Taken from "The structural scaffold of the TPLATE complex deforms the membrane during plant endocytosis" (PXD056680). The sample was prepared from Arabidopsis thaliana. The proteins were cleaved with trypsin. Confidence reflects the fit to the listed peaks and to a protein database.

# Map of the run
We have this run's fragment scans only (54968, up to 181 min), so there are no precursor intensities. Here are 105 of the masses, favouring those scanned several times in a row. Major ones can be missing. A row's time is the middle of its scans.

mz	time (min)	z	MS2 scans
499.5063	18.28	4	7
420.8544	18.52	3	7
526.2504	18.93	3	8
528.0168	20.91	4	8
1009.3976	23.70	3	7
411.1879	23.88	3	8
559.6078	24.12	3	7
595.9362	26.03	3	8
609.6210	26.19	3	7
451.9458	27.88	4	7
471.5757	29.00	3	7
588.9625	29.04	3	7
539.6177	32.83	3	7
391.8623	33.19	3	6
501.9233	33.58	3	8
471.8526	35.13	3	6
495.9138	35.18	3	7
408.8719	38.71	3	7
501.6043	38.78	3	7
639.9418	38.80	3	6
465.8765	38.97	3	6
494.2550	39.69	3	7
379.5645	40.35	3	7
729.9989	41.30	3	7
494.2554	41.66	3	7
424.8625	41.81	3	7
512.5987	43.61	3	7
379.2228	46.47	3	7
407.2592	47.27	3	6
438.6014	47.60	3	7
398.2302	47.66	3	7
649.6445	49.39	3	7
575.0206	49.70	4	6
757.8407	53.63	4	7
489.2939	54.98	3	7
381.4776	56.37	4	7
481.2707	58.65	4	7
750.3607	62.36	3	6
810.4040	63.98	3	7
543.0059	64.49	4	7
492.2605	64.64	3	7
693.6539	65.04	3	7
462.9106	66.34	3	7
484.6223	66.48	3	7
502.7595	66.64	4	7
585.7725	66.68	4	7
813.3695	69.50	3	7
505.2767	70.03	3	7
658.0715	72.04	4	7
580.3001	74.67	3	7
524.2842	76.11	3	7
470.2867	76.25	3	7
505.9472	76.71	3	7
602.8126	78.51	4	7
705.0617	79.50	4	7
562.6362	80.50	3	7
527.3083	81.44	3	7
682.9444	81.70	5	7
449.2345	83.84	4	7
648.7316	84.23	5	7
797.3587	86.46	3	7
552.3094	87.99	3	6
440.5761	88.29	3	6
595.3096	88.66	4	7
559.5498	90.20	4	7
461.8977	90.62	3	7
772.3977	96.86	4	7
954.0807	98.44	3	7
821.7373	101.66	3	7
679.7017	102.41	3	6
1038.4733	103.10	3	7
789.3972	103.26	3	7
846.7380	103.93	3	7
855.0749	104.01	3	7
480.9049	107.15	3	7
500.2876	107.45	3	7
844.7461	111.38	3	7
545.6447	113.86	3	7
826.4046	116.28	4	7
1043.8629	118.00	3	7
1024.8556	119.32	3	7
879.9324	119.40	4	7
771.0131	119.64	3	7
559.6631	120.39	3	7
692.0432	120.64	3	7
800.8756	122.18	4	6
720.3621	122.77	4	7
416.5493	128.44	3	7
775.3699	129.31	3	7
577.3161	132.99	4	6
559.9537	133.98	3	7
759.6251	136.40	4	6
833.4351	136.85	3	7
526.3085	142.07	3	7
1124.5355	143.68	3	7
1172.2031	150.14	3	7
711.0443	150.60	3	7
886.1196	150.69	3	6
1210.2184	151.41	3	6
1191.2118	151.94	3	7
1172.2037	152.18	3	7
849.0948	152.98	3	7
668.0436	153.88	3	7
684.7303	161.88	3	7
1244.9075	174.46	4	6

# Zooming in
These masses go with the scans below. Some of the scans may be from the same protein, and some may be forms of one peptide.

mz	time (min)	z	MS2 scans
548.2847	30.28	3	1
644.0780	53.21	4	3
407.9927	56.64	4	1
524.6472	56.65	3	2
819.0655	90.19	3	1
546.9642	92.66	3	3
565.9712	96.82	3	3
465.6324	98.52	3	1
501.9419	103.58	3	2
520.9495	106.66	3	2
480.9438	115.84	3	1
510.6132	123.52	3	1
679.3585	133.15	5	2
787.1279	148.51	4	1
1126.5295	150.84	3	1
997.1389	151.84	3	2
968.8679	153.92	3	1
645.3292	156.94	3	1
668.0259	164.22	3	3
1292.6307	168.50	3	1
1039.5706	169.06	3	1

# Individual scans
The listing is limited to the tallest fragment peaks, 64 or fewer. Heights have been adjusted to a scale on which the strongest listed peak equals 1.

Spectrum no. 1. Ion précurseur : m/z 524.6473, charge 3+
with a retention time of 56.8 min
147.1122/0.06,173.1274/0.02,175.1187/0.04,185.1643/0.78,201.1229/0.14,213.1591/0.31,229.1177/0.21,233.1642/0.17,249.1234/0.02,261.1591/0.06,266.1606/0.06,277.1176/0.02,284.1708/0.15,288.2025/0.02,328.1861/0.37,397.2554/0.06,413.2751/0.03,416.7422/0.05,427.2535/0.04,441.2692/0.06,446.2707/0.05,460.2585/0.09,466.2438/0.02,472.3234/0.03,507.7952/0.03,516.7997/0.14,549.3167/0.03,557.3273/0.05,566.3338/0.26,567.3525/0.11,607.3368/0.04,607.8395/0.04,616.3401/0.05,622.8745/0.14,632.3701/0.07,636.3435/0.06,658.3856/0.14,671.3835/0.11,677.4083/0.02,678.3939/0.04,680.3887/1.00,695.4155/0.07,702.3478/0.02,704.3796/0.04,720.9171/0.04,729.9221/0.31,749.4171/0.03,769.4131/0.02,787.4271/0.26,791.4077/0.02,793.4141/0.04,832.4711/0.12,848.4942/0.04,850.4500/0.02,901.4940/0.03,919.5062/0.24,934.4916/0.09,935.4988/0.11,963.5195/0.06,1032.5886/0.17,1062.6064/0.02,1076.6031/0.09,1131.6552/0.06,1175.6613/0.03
Top candidate: IVDIVLSHQGIIHK
Conf.: very strong, 99%
Protein: Acetyl-CoA carboxylase 2 (ACC2, F4I1L3)
Assignments: y1 (147.1122), y2 (284.1708), y3 (397.2554), y5 (567.3525), y6 (695.4155), y7 (832.4711), y7++ (416.7422), y8 (919.5062), y8++ (460.2585), y9 (1032.5886), y9++ (516.7997), y10 (1131.6552), y10++ (566.3338), y11++ (622.8745), y12++ (680.3887), y13++ (729.9221), b2 (213.1591), b3 (328.1861), b4 (441.2692), b11 (1175.6613), y2-H2O (266.1606), y6-NH3 (678.3939), y8-H2O (901.4940), y9-H2O++ (507.7952), y10-H2O++ (557.3273), y12-H2O++ (671.3835), y13-H2O++ (720.9171), a2 (185.1643), a4 (413.2751), int. LS-CO (173.1274), int. LS (201.1229), int. DI (229.1177), int. VDIV (427.2535)

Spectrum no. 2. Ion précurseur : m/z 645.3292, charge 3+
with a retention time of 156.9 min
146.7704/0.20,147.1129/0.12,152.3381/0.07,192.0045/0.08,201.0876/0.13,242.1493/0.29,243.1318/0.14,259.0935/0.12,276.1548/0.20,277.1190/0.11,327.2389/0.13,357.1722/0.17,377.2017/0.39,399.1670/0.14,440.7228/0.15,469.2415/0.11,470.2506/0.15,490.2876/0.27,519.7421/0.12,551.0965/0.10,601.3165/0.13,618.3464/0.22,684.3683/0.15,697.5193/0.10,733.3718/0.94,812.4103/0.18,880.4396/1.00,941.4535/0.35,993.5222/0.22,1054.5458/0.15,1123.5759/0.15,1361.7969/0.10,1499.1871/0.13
Top candidate: AGLIEQAEELFDQITEK
Conf.: very strong, 99%
Protein: Pentatricopeptide repeat-containing protein At5g19020, mitochondrial (PCMP-E42, P0C8Q8)
Assignments: y1 (147.1129), y2 (276.1548), y3 (377.2017), y4 (490.2876), y5 (618.3464), y6 (733.3718), y7 (880.4396), y7++ (440.7228), y8 (993.5222), b3 (242.1493), b8 (812.4103), b9 (941.4535), b10 (1054.5458), y5-NH3 (601.3165), int. AE (201.0876), int. IE (243.1318), int. EE (259.0935)

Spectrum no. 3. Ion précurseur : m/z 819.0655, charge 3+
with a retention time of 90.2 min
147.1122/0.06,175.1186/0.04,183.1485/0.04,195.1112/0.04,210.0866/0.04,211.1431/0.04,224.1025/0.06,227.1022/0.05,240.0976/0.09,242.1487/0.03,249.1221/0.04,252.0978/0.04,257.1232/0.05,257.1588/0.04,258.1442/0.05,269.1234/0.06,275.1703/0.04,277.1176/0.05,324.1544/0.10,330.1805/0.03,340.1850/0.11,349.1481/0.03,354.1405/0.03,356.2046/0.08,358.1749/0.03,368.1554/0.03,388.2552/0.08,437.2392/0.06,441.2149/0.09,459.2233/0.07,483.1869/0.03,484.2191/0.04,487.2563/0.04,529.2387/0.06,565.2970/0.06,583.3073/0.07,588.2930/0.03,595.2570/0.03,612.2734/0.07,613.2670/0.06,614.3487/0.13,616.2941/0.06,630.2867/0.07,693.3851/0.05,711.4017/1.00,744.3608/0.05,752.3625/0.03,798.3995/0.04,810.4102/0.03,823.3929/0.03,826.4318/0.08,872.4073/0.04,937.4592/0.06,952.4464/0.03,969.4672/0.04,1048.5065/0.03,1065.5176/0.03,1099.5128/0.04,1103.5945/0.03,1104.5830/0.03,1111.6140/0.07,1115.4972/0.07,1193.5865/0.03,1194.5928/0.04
Top candidate: NGPPYTPLEFEQQQDPPELQK
Conf.: very strong, 99%
Protein: GBF-interacting protein 1 N-terminal domain-containing protein (Q9LVK1)
Assignments: y1 (147.1122), y2 (275.1703), y3 (388.2552), y5 (614.3487), y6 (711.4017), y6++ (356.2046), y7 (826.4318), b3 (269.1234), b5 (529.2387), b6 (630.2867), b9 (969.4672), y2-H2O (257.1588), y2-NH3 (258.1442), y6-H2O (693.3851), y8-NH3 (937.4592), y9-NH3 (1065.5176), y10-NH3 (1193.5865), b3-NH3 (252.0978), b4-NH3 (349.1481), b6-H2O (612.2734), b8-NH3 (823.3929), b9-NH3 (952.4464), b10-NH3 (1099.5128), int. PL-CO (183.1485), int. PP (195.1112), int. PL (211.1431), int. PE (227.1022), int. LQ (242.1487), int. EF-CO (249.1221), int. QQ (257.1232), int. EF (277.1176), int. PPE (324.1544), int. PLE (340.1850), int. PPY (358.1749), int. PPEL (437.2392), int. PPYT (459.2233), int. PLEF (487.2563), int. PPELQ (565.2970), int. PLEFE (616.2941), y10-NH3 iso1 (1194.5928)

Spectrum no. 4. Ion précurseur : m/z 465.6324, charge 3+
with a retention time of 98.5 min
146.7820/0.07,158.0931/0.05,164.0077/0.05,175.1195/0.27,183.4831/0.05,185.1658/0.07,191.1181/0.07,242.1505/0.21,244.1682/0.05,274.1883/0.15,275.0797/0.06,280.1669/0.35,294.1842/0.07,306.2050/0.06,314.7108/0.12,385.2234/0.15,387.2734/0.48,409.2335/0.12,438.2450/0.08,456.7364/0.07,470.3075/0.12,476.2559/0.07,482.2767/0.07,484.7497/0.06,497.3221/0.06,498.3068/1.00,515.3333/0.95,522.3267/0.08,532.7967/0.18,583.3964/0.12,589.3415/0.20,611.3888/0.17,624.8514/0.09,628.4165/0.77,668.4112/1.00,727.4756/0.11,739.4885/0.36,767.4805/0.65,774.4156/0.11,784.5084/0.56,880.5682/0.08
Top candidate: REVLIGVLQIVR
Conf.: very strong, 99%
Protein: Guanine nucleotide exchange factor SPIKE 1 (SPK1, Q8SAB7)
Assignments: y1 (175.1195), y2 (274.1883), y3 (387.2734), y4 (515.3333), y5 (628.4165), y5++ (314.7108), y7 (784.5084), b3 (385.2234), b4 (498.3068), b5 (611.3888), b6 (668.4112), b7 (767.4805), b8 (880.5682), y1-NH3 (158.0931), y9-NH3++ (497.3221), a4 (470.3075), a5 (583.3964), a7 (739.4885), int. LQ (242.1505)

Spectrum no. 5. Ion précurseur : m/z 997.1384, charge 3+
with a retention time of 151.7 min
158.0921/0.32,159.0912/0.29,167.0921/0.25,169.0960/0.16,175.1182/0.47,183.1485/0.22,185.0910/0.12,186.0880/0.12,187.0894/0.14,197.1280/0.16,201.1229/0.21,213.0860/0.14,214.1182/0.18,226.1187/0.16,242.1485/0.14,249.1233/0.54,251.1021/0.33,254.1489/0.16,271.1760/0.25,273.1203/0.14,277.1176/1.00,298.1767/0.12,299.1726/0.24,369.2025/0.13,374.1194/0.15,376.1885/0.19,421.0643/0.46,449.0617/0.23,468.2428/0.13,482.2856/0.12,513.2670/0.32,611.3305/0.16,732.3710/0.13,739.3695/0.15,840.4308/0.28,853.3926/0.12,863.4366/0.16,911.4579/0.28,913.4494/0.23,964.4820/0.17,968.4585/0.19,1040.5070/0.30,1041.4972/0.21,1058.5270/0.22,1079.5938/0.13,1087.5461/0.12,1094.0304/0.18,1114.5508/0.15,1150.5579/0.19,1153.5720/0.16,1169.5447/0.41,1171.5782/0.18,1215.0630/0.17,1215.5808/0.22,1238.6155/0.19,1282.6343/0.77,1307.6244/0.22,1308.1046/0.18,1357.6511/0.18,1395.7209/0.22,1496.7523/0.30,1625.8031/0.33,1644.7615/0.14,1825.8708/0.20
Top candidate: FEVNAEDEETTVETILEEATQEIH[Carbamidomethyl]R
Conf.: strong, 90%
Protein: Acetyl-CoA carboxylase 2 (ACC2, F4I1L3)
Assignments: y1 (175.1182), y2 (369.2025), y3 (482.2856), y4 (611.3305), y6 (840.4308), y7 (911.4579), y8 (1040.5070), y9 (1169.5447), y10 (1282.6343), y11 (1395.7209), y12 (1496.7523), y13 (1625.8031), y19++ (1150.5579), y20++ (1215.0630), y22++ (1307.6244), b2 (277.1176), b3 (376.1885), y1-NH3 (158.0921), a2 (249.1233), int. NA (186.0880), int. TV (201.1229), int. VN (214.1182), int. EDE (374.1194)

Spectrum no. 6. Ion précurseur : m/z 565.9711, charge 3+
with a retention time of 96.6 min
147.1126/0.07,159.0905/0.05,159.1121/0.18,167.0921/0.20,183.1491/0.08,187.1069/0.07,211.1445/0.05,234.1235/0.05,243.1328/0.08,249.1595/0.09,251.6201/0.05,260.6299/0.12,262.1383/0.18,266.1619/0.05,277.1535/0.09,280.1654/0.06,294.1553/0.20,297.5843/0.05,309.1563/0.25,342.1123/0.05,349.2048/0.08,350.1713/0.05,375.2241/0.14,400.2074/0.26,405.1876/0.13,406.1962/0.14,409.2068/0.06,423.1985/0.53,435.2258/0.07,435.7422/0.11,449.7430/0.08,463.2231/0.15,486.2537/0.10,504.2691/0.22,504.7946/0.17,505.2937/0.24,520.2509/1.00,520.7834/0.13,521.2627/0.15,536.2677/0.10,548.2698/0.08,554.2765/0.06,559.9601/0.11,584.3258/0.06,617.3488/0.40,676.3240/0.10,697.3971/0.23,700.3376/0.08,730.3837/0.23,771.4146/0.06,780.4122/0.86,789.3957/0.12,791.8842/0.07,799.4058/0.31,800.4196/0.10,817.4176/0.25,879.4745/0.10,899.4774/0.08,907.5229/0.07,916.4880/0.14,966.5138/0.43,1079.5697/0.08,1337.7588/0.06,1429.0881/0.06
Top candidate: H[Carbamidomethyl]VEPPLSVYLELDK
Conf.: weak, 60%
Close rivals: [Carbamidomethyl]-HVEPPLSVYLELDK (very weak, 10%); none of these (very weak, 30%)
Protein: Acetyl-CoA carboxylase 2 (ACC2, F4I1L3), if the peptide is right
Assignments for the first candidate: y1 (147.1126), y2 (262.1383), y3 (375.2241), y4 (504.2691), y5 (617.3488), y6 (780.4122), y7 (879.4745), y8 (966.5138), b2 (294.1553), b3 (423.1985), b4 (520.2509), b4++ (260.6299), b5++ (309.1563), b6 (730.3837), b7 (817.4176), b8 (916.4880), y4-H2O (486.2537), b3-H2O (405.1876), b4-H2O++ (251.6201), b7-H2O (799.4058), b7-H2O++ (400.2074), b8-H2O++ (449.7430), a1 (167.0921), a2 (266.1619), precursor-H2O+++ (559.9601), int. SV-CO (159.1121), int. PL-CO (183.1491), int. SV (187.1069), int. PL (211.1445), int. LE (243.1328), int. YL-CO (249.1595), int. YL (277.1535), int. SVY (350.1713), int. YLE (406.1962)

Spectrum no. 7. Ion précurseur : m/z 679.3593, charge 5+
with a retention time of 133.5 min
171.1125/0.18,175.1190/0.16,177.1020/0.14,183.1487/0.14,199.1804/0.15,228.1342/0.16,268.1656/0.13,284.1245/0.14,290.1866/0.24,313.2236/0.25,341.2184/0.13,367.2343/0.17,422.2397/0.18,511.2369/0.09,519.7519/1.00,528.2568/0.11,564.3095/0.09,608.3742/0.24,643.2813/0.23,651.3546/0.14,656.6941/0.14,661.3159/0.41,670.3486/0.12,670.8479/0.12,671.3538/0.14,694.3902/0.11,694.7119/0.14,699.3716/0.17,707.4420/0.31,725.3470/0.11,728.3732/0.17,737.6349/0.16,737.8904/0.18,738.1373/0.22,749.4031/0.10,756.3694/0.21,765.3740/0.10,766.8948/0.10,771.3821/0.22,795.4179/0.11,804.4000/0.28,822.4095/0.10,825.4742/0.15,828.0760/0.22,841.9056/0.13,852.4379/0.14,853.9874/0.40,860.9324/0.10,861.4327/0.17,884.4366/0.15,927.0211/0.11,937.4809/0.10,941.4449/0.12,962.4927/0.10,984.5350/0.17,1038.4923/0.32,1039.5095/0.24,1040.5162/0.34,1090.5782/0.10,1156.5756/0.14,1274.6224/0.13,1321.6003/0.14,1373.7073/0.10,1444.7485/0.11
Top candidate: not identified

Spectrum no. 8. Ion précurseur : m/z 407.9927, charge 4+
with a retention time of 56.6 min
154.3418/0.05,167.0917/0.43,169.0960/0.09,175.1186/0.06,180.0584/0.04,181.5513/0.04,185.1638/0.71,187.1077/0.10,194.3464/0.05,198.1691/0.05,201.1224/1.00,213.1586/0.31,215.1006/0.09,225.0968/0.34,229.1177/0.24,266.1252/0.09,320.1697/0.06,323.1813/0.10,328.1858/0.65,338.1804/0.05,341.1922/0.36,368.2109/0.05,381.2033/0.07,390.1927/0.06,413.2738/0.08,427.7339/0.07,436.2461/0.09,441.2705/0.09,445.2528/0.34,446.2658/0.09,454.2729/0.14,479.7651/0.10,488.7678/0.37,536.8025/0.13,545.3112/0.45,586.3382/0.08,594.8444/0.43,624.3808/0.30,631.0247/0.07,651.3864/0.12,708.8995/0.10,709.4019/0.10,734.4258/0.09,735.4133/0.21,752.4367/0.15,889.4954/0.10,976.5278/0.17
Relative to scan 1, the neutral mass is about 57.02 Da heavier. The peaks in common include that scan's b2, b3 and b4. Moved by the same mass: scan 1's y2 to 341.1922, y3 to 454.2729, y5 to 624.3808, y6 to 752.4367, y7 to 889.4954.
Top candidate: IVDIVLSHQGIIH[Carbamidomethyl]K
Conf.: moderate, 75%
Close rivals: none of these (very weak, 25%)
Protein: Acetyl-CoA carboxylase 2 (ACC2, F4I1L3), if the peptide is right
Assignments: y2 (341.1922), y3 (454.2729), y5 (624.3808), y6 (752.4367), y7 (889.4954), y7++ (445.2528), y8 (976.5278), y8++ (488.7678), y9++ (545.3112), y10++ (594.8444), y11++ (651.3864), y12++ (708.8995), b2 (213.1586), b3 (328.1858), b4 (441.2705), y2-H2O (323.1813), y6-NH3 (735.4133), y6-NH3++ (368.2109), y8-H2O++ (479.7651), y9-NH3++ (536.8025), a2 (185.1638), a4 (413.2738), int. VD-CO (187.1077), int. LS (201.1224), int. VD (215.1006), int. SH (225.0968), int. DI (229.1177), int. HQ (266.1252), int. LSH-H2O (320.1697), int. LSH (338.1804), y12++ iso1 (709.4019)

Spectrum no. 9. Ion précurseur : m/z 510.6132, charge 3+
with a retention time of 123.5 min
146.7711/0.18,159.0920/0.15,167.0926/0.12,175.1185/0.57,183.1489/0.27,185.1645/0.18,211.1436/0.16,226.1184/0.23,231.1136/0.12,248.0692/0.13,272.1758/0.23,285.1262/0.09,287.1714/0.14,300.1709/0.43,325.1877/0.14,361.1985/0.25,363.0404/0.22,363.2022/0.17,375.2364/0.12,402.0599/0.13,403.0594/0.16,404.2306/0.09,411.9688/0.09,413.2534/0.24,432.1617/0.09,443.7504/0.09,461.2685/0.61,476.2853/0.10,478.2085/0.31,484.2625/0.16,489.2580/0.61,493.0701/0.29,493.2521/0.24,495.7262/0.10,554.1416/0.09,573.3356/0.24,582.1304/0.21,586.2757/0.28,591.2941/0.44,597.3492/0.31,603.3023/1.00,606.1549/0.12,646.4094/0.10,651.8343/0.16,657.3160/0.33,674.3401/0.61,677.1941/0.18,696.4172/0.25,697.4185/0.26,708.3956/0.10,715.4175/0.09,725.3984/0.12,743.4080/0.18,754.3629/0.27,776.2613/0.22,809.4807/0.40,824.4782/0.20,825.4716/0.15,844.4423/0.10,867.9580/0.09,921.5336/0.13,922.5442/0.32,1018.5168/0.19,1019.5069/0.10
Top candidate: LWLVSSGLANGAWR
Conf.: very strong, 99%
Protein: Acetyl-CoA carboxylase 2 (ACC2, F4I1L3)
Assignments: y1 (175.1185), y2 (361.1985), y4 (489.2580), y5 (603.3023), y6 (674.3401), y8 (844.4423), y10 (1018.5168), b2 (300.1709), b3 (413.2534), b7 (743.4080), y5-NH3 (586.2757), y6-NH3 (657.3160), b7-H2O (725.3984), a2 (272.1758), a7 (715.4175), immonium W (159.0920)

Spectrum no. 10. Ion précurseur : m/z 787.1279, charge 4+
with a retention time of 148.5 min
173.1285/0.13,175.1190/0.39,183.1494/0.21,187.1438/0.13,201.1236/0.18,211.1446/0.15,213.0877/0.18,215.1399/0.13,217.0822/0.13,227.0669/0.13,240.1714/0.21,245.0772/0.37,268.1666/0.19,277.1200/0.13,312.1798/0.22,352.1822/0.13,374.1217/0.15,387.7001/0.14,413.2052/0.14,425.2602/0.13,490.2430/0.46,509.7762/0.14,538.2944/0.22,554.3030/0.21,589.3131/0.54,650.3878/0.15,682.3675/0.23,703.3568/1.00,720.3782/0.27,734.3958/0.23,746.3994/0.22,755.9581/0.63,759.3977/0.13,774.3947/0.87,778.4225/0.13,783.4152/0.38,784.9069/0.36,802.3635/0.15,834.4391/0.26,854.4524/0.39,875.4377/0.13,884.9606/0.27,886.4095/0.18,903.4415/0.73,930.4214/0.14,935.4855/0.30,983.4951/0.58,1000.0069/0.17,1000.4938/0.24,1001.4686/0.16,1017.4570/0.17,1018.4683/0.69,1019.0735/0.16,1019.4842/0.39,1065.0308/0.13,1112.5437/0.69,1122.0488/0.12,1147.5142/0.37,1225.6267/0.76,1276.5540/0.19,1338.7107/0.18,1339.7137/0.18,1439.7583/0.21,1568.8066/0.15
Top candidate: RFE[Carbamidomethyl]VNAEDEETTVETILEEATQEIHR
Conf.: weak, 45%
Close rivals: [Carbamidomethyl]-RFEVNAEDEETTVETILEEATQEIHR (very weak, 20%); none of these (very weak, 35%)
Protein: Acetyl-CoA carboxylase 2 (ACC2, F4I1L3), if the peptide is right
Assignments for the first candidate: y1 (175.1190), y2 (312.1798), y3 (425.2602), y4 (554.3030), y5 (682.3675), y6 (783.4152), y7 (854.4524), y8 (983.4951), y9 (1112.5437), y10 (1225.6267), y11 (1338.7107), y12 (1439.7583), y12++ (720.3782), y13 (1568.8066), y13++ (784.9069), y14++ (834.4391), y15++ (884.9606), y16++ (935.4855), y17++ (1000.0069), y19++ (1122.0488), b3 (490.2430), b4 (589.3131), b5 (703.3568), b5++ (352.1822), b6 (774.3947), b6++ (387.7001), b7 (903.4415), b8 (1018.4683), b9 (1147.5142), b10 (1276.5540), b7-NH3 (886.4095), a6 (746.3994), a7 (875.4377), int. TV-CO (173.1285), int. TI-CO (187.1438), int. TV (201.1236), int. TI (215.1399), int. ED-CO (217.0822), int. ED-H2O (227.0669), int. ED (245.0772), int. EDE (374.1217), y11 iso1 (1339.7137)

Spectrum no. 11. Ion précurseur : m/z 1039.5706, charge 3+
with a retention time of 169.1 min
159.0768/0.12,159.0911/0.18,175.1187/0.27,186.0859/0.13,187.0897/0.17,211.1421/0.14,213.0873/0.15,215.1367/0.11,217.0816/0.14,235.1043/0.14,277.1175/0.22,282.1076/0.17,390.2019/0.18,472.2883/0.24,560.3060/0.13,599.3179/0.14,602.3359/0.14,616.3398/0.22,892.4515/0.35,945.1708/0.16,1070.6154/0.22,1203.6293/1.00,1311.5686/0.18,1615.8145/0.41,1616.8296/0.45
Top candidate: FELLGIIANVFIVAPDSLPTLFEGSPSIR picked at isotope +1
Conf.: weak, 45%
Close rivals: FELLGIIAN[Deamidated]VFIVAPDSLPTLFEGSPSIR (weak, 45%)
Protein: Exocyst complex component SEC10b (SEC10b, X5JB51) (or a close relative)
Assignments for the first candidate: y1 (175.1187), y4 (472.2883), y6 (616.3398), y8 (892.4515), y11 (1203.6293), y15 (1615.8145), b2 (277.1175), b3 (390.2019), b5 (560.3060), b10 (1070.6154), y6-NH3 (599.3179), int. AN (186.0859), int. LP (211.1421), int. PD (213.0873), int. TL (215.1367), y15 iso1 (1616.8296)

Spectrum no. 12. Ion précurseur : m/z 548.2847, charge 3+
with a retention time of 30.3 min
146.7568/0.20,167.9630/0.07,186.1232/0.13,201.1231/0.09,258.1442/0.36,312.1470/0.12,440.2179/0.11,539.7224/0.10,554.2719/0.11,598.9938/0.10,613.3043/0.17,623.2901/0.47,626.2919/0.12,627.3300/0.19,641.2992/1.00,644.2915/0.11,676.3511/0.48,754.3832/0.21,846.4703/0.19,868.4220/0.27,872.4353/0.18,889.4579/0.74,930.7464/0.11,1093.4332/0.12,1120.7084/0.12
Top candidate: RPADNSINVETEAVK
Conf.: strong, 90%
Protein: GBF-interacting protein 1 N-terminal domain-containing protein (Q9LVK1)
Assignments: y6 (676.3511), y8 (889.4579), b4 (440.2179), b5 (554.2719), b6 (641.2992), b7 (754.3832), b8 (868.4220), y8-NH3 (872.4353), b6-H2O (623.2901), b6-H2O++ (312.1470), a6 (613.3043), int. SI (201.1231)

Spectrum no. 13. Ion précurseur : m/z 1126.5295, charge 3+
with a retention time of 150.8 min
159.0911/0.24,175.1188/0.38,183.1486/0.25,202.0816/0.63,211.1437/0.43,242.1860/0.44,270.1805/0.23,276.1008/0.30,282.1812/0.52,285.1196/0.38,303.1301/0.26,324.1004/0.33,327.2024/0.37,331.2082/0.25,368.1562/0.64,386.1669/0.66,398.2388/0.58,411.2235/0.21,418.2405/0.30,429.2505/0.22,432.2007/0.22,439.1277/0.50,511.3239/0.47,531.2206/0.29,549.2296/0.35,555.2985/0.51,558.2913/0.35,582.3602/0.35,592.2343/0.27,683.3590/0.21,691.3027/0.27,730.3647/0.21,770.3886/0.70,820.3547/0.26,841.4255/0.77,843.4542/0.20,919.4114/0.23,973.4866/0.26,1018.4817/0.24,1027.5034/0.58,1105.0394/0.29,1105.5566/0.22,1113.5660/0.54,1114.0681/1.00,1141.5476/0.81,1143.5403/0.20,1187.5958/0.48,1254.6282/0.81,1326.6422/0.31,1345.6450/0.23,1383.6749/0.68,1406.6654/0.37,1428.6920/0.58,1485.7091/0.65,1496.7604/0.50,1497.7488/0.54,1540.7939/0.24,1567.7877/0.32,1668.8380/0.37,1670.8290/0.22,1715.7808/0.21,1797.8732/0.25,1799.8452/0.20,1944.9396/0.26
Top candidate: SNTTYC[Carbamidomethyl]YDFPLAFETALELNWASQHSGVR
Conf.: strong, 90%
Protein: Acetyl-CoA carboxylase 2 (ACC2, F4I1L3)
Assignments: y1 (175.1188), y3 (331.2082), y4 (418.2405), y5 (555.2985), y6 (683.3590), y7 (770.3886), y8 (841.4255), y9 (1027.5034), y10 (1141.5476), y11 (1254.6282), y12 (1383.6749), y13 (1496.7604), y14 (1567.7877), y15 (1668.8380), y16 (1797.8732), y17 (1944.9396), y20++ (1113.5660), b2 (202.0816), b3 (303.1301), b3-H2O (285.1196), b4-H2O (386.1669), b5-H2O (549.2296), int. PL-CO (183.1486), int. PL (211.1437), int. PLA (282.1812), int. YC[Carbamidomethyl] (324.1004), int. FPLA (429.2505), int. C[Carbamidomethyl]YD (439.1277), int. PLAFE (558.2913), immonium W (159.0911), y20++ iso1 (1114.0681)

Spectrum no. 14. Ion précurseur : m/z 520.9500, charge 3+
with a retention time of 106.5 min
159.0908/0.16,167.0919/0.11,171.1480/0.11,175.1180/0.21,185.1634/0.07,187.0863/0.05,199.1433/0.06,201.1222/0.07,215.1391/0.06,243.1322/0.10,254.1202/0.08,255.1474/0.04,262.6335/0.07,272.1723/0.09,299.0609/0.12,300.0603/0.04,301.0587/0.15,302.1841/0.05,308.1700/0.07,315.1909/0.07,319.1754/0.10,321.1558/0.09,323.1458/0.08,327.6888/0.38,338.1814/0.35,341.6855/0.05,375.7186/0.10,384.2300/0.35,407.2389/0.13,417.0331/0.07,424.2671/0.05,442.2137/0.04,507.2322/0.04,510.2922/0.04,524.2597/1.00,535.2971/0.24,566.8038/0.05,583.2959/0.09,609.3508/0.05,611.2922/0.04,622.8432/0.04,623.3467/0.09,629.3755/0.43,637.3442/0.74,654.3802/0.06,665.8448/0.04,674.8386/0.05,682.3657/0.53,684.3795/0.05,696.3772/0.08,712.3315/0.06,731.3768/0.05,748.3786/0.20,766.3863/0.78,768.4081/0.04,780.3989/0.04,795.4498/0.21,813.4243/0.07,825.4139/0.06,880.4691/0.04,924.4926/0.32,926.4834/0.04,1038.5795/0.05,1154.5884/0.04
Top candidate: VIH[Carbamidomethyl]QFLELWYR
Conf.: strong, 85%
Close rivals: none of these (very weak, 15%)
Protein: Transcription initiation factor TFIID subunit 9 (TAF9, Q9SYH2)
Assignments: y1 (175.1180), y2 (338.1814), y3 (524.2597), y3++ (262.6335), y4 (637.3442), y4++ (319.1754), y5 (766.3863), y8 (1154.5884), y9++ (674.8386), y10++ (731.3768), b3 (407.2389), b4 (535.2971), b5 (682.3657), b5++ (341.6855), b6 (795.4498), b7 (924.4926), y2-NH3 (321.1558), y3-NH3 (507.2322), y3-NH3++ (254.1202), y5-H2O (748.3786), a2 (185.1634), int. LE-CO (215.1391), int. LE (243.1322), int. IH[Carbamidomethyl] (308.1700), int. H[Carbamidomethyl]Q (323.1458), int. IH[Carbamidomethyl]QF (583.2959), immonium W (159.0908)

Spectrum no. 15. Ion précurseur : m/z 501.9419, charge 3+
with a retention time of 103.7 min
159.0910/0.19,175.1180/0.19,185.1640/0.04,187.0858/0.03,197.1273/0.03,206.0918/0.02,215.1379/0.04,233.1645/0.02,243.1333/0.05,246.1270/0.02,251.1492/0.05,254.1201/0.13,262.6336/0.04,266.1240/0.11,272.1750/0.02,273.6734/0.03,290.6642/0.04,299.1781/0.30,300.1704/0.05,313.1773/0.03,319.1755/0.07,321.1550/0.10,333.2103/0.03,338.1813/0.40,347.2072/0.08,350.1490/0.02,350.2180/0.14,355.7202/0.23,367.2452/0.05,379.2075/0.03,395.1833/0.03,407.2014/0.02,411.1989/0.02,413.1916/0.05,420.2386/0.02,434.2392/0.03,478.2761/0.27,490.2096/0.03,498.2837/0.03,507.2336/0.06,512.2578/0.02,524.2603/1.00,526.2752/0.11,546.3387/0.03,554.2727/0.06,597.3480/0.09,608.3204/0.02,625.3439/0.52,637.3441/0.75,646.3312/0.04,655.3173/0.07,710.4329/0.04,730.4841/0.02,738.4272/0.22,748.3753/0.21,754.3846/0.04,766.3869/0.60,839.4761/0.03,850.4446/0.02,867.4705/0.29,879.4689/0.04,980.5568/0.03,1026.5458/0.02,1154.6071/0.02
Against scan 14, the neutral mass is about 57.02 Da lighter. Shared peaks include that scan's y1, y2, y3, y3++, y4, y4++, y5 and y8. Moved by the same mass, divided by the ion's charge: scan 14's b3 to 350.2180, b4 to 478.2761, b5 to 625.3439, b5++ to 313.1773, b6 to 738.4272.
Top candidate: VIHQFLELWYR
Conf.: very strong, 99%
Protein: Transcription initiation factor TFIID subunit 9 (TAF9, Q9SYH2)
Assignments: y1 (175.1180), y2 (338.1813), y3 (524.2603), y3++ (262.6336), y4 (637.3441), y4++ (319.1755), y5 (766.3869), y6 (879.4689), y7 (1026.5458), y8 (1154.6071), y9++ (646.3312), b3 (350.2180), b4 (478.2761), b5 (625.3439), b5++ (313.1773), b6 (738.4272), b7 (867.4705), b7++ (434.2392), b8 (980.5568), y2-NH3 (321.1550), y3-NH3 (507.2336), y3-NH3++ (254.1201), y5-H2O (748.3753), b5-NH3 (608.3204), b7-NH3 (850.4446), a2 (185.1640), a5 (597.3480), a6 (710.4329), a7 (839.4761), int. LE-CO (215.1379), int. LE (243.1333), int. IH (251.1492), int. HQ (266.1240), int. LW-CO (272.1750), int. LW (300.1704), int. WY (350.1490), int. IHQ (379.2075), int. HQF (413.1916), int. IHQF (526.2752), immonium W (159.0910)

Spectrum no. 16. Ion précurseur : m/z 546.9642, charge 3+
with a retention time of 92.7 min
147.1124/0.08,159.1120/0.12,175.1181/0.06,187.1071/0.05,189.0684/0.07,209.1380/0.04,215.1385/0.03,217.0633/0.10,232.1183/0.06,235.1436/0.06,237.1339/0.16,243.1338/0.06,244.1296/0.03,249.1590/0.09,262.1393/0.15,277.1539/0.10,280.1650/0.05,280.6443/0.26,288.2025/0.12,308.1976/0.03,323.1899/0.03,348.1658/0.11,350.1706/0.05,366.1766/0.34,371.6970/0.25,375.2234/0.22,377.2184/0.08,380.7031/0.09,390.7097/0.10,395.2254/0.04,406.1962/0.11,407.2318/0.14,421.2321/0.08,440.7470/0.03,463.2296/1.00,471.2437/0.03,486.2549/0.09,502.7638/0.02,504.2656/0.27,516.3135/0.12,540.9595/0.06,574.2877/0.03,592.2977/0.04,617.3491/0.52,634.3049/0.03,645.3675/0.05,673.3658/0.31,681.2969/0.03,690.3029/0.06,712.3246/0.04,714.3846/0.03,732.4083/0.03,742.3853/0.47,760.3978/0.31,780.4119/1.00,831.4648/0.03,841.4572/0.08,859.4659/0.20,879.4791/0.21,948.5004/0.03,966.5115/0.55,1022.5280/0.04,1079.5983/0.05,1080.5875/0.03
Top candidate: HVEPPLSVYLELDK
Conf.: very strong, 99%
Protein: Acetyl-CoA carboxylase 2 (ACC2, F4I1L3)
Assignments: y1 (147.1124), y2 (262.1393), y3 (375.2234), y4 (504.2656), y5 (617.3491), y6 (780.4119), y6++ (390.7097), y7 (879.4791), y8 (966.5115), y9 (1079.5983), b2 (237.1339), b3 (366.1766), b4 (463.2296), b4++ (232.1183), b5++ (280.6443), b6 (673.3658), b7 (760.3978), b7++ (380.7031), b8 (859.4659), b9 (1022.5280), y2-H2O (244.1296), y4-H2O (486.2549), y8-H2O (948.5004), b3-H2O (348.1658), b7-H2O (742.3853), b7-H2O++ (371.6970), b8-H2O (841.4572), b8-H2O++ (421.2321), b9-H2O++ (502.7638), a2 (209.1380), a6 (645.3675), precursor-H2O+++ (540.9595), int. SV-CO (159.1120), int. SV (187.1071), int. LE-CO (215.1385), int. LE (243.1338), int. YL-CO (249.1590), int. YL (277.1539), int. PPL (308.1976), int. SVY (350.1706), int. PPLS (395.2254), int. YLE (406.1962), int. LELD (471.2437)

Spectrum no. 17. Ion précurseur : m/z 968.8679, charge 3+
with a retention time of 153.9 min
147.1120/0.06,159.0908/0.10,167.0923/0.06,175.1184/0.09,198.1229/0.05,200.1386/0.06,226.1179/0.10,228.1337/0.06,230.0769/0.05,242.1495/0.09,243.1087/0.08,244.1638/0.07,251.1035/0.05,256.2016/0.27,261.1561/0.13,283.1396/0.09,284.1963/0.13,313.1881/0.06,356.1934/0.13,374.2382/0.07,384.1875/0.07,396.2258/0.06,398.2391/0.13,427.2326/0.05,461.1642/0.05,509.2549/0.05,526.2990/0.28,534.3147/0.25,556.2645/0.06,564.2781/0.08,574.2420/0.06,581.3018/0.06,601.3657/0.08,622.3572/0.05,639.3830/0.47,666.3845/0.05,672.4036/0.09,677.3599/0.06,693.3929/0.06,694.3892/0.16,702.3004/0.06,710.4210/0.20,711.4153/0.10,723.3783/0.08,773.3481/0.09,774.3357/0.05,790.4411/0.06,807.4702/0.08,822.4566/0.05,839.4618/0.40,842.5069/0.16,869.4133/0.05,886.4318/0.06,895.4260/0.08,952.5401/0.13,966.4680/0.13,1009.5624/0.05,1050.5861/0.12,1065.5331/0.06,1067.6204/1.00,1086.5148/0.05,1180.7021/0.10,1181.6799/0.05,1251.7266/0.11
Top candidate: [Carbamidomethyl]-LLNQLAEIGNSSDLQALPQGLANLLNK
Conf.: moderate, 75%
Close rivals: none of these (very weak, 25%)
Protein: Acetyl-CoA carboxylase 2 (ACC2, F4I1L3) (or a close relative), if the peptide is right
Assignments: y1 (147.1120), y2 (261.1561), y3 (374.2382), y4++ (244.1638), y5 (601.3657), y6 (672.4036), y8 (842.5069), y10 (1067.6204), y10++ (534.3147), y11 (1180.7021), y12 (1251.7266), b2 (284.1963), b3 (398.2391), b4 (526.2990), b5 (639.3830), b6 (710.4210), b7 (839.4618), b8 (952.5401), b9 (1009.5624), y10-NH3 (1050.5861), b5-NH3 (622.3572), b6-NH3 (693.3929), a2 (256.2016), int. PQ-CO (198.1229), int. LN-CO (200.1386), int. PQ (226.1179), int. LN (228.1337), int. QL (242.1495), int. NQ (243.1087), int. PQG (283.1396), int. QLA (313.1881), int. LNQ (356.1934), int. LPQG (396.2258), int. NQLA (427.2326), int. PQGLAN (581.3018)

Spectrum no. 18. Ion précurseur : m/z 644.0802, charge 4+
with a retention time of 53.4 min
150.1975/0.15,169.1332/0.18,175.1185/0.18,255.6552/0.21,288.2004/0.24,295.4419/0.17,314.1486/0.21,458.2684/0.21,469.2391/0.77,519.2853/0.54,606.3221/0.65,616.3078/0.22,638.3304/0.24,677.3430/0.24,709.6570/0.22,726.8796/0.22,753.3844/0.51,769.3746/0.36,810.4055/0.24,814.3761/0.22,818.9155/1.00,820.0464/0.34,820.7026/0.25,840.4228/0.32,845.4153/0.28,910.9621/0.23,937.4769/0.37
Top candidate: GGGLGGKPSENVGKDPSVPSFSGSSIR
Conf.: strong, 90%
Protein: GBF-interacting protein 1 N-terminal domain-containing protein (Q9LVK1)
Assignments: y1 (175.1185), y2 (288.2004), y5 (519.2853), y6 (606.3221), y7 (753.3844), y9 (937.4769), y9++ (469.2391), b10 (840.4228), b15++ (677.3430), b17++ (769.3746), b18++ (818.9155), b20++ (910.9621), b18-NH3++ (810.4055)

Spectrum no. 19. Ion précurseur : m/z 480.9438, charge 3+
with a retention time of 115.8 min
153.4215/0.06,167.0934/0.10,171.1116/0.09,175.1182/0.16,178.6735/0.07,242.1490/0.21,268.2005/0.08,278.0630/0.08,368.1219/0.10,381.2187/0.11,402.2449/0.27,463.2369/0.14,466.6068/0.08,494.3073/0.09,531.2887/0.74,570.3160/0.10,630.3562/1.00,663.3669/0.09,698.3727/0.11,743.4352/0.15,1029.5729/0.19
Top candidate: GILQAGSAIVENLR
Conf.: very strong, 99%
Protein: Acetyl-CoA carboxylase 2 (ACC2, F4I1L3)
Assignments: y1 (175.1182), y3 (402.2449), y4 (531.2887), y5 (630.3562), y6 (743.4352), y10 (1029.5729), b2 (171.1116), b8 (698.3727), y11-H2O++ (570.3160), int. LQ (242.1490)

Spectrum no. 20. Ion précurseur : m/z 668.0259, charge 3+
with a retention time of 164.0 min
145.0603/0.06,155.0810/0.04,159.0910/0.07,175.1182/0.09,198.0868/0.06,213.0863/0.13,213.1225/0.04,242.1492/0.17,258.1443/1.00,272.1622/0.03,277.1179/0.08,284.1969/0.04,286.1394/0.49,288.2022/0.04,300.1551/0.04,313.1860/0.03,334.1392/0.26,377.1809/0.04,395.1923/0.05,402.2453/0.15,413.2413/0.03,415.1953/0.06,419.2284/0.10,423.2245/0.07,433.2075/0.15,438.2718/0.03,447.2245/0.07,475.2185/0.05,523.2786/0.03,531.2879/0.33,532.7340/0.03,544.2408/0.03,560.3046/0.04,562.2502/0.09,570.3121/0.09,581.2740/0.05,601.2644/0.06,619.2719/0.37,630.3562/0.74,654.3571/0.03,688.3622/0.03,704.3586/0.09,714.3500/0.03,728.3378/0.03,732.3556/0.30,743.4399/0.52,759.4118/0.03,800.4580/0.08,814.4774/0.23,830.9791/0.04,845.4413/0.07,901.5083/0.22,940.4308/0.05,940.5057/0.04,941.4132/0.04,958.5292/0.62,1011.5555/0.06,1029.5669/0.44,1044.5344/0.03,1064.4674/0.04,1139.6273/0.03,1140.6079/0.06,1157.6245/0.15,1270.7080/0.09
Top candidate: [Carbamidomethyl]-DLFEGILQAGSAIVENLR
Conf.: weak, 45%
Close rivals: D[Carbamidomethyl]LFEGILQAGSAIVENLR (very weak, 20%); none of these (very weak, 35%)
Protein: Acetyl-CoA carboxylase 2 (ACC2, F4I1L3), if the peptide is right
Assignments for the first candidate: y1 (175.1182), y2 (288.2022), y3 (402.2453), y4 (531.2879), y5 (630.3562), y6 (743.4399), y7 (814.4774), y8 (901.5083), y9 (958.5292), y10 (1029.5669), y11 (1157.6245), y12 (1270.7080), b2 (286.1394), b3 (433.2075), b4 (562.2502), b5 (619.2719), b6 (732.3556), b7 (845.4413), b9 (1044.5344), y10-H2O (1011.5555), y11-NH3 (1140.6079), y11-H2O++ (570.3121), b3-H2O (415.1953), b4-H2O (544.2408), b5-H2O (601.2644), b6-H2O (714.3500), a1 (145.0603), a2 (258.1443), a6 (704.3586), int. LQ (242.1492), int. SAI (272.1622), int. FE (277.1179), int. GIL (284.1969), int. EGI (300.1551), int. LQA (313.1860), int. FEG (334.1392), int. EGIL (413.2413), int. LFEG (447.2245)

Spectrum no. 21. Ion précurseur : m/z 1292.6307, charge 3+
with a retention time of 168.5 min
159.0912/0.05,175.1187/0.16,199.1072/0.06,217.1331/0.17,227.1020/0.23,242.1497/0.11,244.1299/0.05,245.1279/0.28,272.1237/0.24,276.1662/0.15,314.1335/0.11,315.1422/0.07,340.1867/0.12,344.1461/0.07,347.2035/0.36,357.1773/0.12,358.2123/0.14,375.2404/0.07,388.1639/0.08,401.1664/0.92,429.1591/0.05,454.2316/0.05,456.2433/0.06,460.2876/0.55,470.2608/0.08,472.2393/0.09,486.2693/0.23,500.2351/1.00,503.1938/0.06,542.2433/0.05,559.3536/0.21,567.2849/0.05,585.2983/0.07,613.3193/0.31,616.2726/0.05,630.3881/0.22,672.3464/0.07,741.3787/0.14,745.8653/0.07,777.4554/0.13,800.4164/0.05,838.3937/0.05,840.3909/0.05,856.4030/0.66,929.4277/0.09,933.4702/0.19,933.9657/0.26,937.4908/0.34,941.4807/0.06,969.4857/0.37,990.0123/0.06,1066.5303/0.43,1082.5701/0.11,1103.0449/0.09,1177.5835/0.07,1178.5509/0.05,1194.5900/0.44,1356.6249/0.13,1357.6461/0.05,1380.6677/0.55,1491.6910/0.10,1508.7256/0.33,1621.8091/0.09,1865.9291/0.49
Top candidate: [Carbamidomethyl]-VDEVLQDLLNC[Carbamidomethyl]LDSPELPFLQWQEC[Carbamidomethyl]FAVLATR
Conf.: weak, 40%
Close rivals: none of these (weak, 60%)
Protein: Acetyl-CoA carboxylase 2 (ACC2, F4I1L3), if the peptide is right
Assignments: y1 (175.1187), y2 (276.1662), y3 (347.2035), y4 (460.2876), y5 (559.3536), y6 (630.3881), y7 (777.4554), y8 (937.4908), y9 (1066.5303), y10 (1194.5900), y11 (1380.6677), y12 (1508.7256), y13 (1621.8091), y15 (1865.9291), y15++ (933.4702), y16++ (990.0123), b2 (272.1237), b3 (401.1664), b4 (500.2351), b5 (613.3193), b6 (741.3787), b7 (856.4030), b8 (969.4857), b9 (1082.5701), y12-NH3 (1491.6910), y12-H2O++ (745.8653), b7-H2O (838.3937), a2 (244.1299), a4 (472.2393), int. PE-CO (199.1072), int. PF-CO (217.1331), int. PE (227.1020), int. LQ (242.1497), int. PF (245.1279), int. SPE (314.1335), int. QW (315.1422), int. PEL (340.1867), int. DEV (344.1461), int. LQD (357.1773), int. LPF (358.2123), int. LNC[Carbamidomethyl] (388.1639), int. DSPE (429.1591), int. VLQD (456.2433), int. EVLQ (470.2608), int. PFLQ (486.2693), int. NC[Carbamidomethyl]LD (503.1938), int. PFLQW (672.3464), immonium W (159.0912), y15++ iso1 (933.9657)

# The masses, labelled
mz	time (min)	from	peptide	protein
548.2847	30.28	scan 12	RPADNSINVETEAVK	GBF-interacting protein 1 N-terminal domain-containing protein (Q9LVK1)
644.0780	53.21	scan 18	GGGLGGKPSENVGKDPSVPSFSGSSIR	GBF-interacting protein 1 N-terminal domain-containing protein (Q9LVK1)
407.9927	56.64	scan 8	IVDIVLSHQGIIH[Carbamidomethyl]K (uncertain)	ACC2, if the peptide is right
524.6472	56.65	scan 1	IVDIVLSHQGIIHK	ACC2
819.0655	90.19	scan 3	NGPPYTPLEFEQQQDPPELQK	GBF-interacting protein 1 N-terminal domain-containing protein (Q9LVK1)
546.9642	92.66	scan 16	HVEPPLSVYLELDK	ACC2
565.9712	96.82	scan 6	H[Carbamidomethyl]VEPPLSVYLELDK (uncertain)	ACC2, if the peptide is right
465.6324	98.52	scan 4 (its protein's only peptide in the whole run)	REVLIGVLQIVR	SPK1 (rests on one peptide)
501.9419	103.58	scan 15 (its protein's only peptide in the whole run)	VIHQFLELWYR	TAF9 (rests on one peptide)
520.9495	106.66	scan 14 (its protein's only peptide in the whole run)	VIH[Carbamidomethyl]QFLELWYR	TAF9 (rests on one peptide)
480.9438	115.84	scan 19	GILQAGSAIVENLR	ACC2
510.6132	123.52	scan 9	LWLVSSGLANGAWR	ACC2
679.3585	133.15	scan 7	unlabelled	-
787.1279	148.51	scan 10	RFE[Carbamidomethyl]VNAEDEETTVETILEEATQEIHR (only a guess)	ACC2, if the peptide is right
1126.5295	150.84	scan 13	SNTTYC[Carbamidomethyl]YDFPLAFETALELNWASQHSGVR	ACC2
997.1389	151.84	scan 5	FEVNAEDEETTVETILEEATQEIH[Carbamidomethyl]R	ACC2
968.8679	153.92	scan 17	[Carbamidomethyl]-LLNQLAEIGNSSDLQALPQGLANLLNK (uncertain)	ACC2 (or a close relative), if the peptide is right
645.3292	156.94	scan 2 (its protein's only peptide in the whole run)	AGLIEQAEELFDQITEK	PCMP-E42 (rests on one peptide)
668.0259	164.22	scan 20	[Carbamidomethyl]-DLFEGILQAGSAIVENLR (only a guess)	ACC2, if the peptide is right
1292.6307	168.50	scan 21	[Carbamidomethyl]-VDEVLQDLLNC[Carbamidomethyl]LDSPELPFLQWQEC[Carbamidomethyl]FAVLATR (only a guess)	ACC2, if the peptide is right
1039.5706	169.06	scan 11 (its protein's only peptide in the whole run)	FELLGIIANVFIVAPDSLPTLFEGSPSIR picked at isotope +1 (uncertain)	SEC10b (or a close relative) (rests on one peptide)

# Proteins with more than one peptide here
- Scans 1, 5, 9, 13, 16 and 19: 6 peptides of Acetyl-CoA carboxylase 2 (ACC2, F4I1L3). These scans cover residues 1044-1057, 1361-1374, 1492-1516, 1534-1547, 1610-1638 and 2074-2087 of its 2355 residues. Scans 6, 8, 10, 17, 20 and 21 may belong here too.
- Scans 3, 12 and 18: 3 peptides of GBF-interacting protein 1 N-terminal domain-containing protein (Q9LVK1). These scans cover residues 263-289, 385-399 and 530-550 of its 870 residues.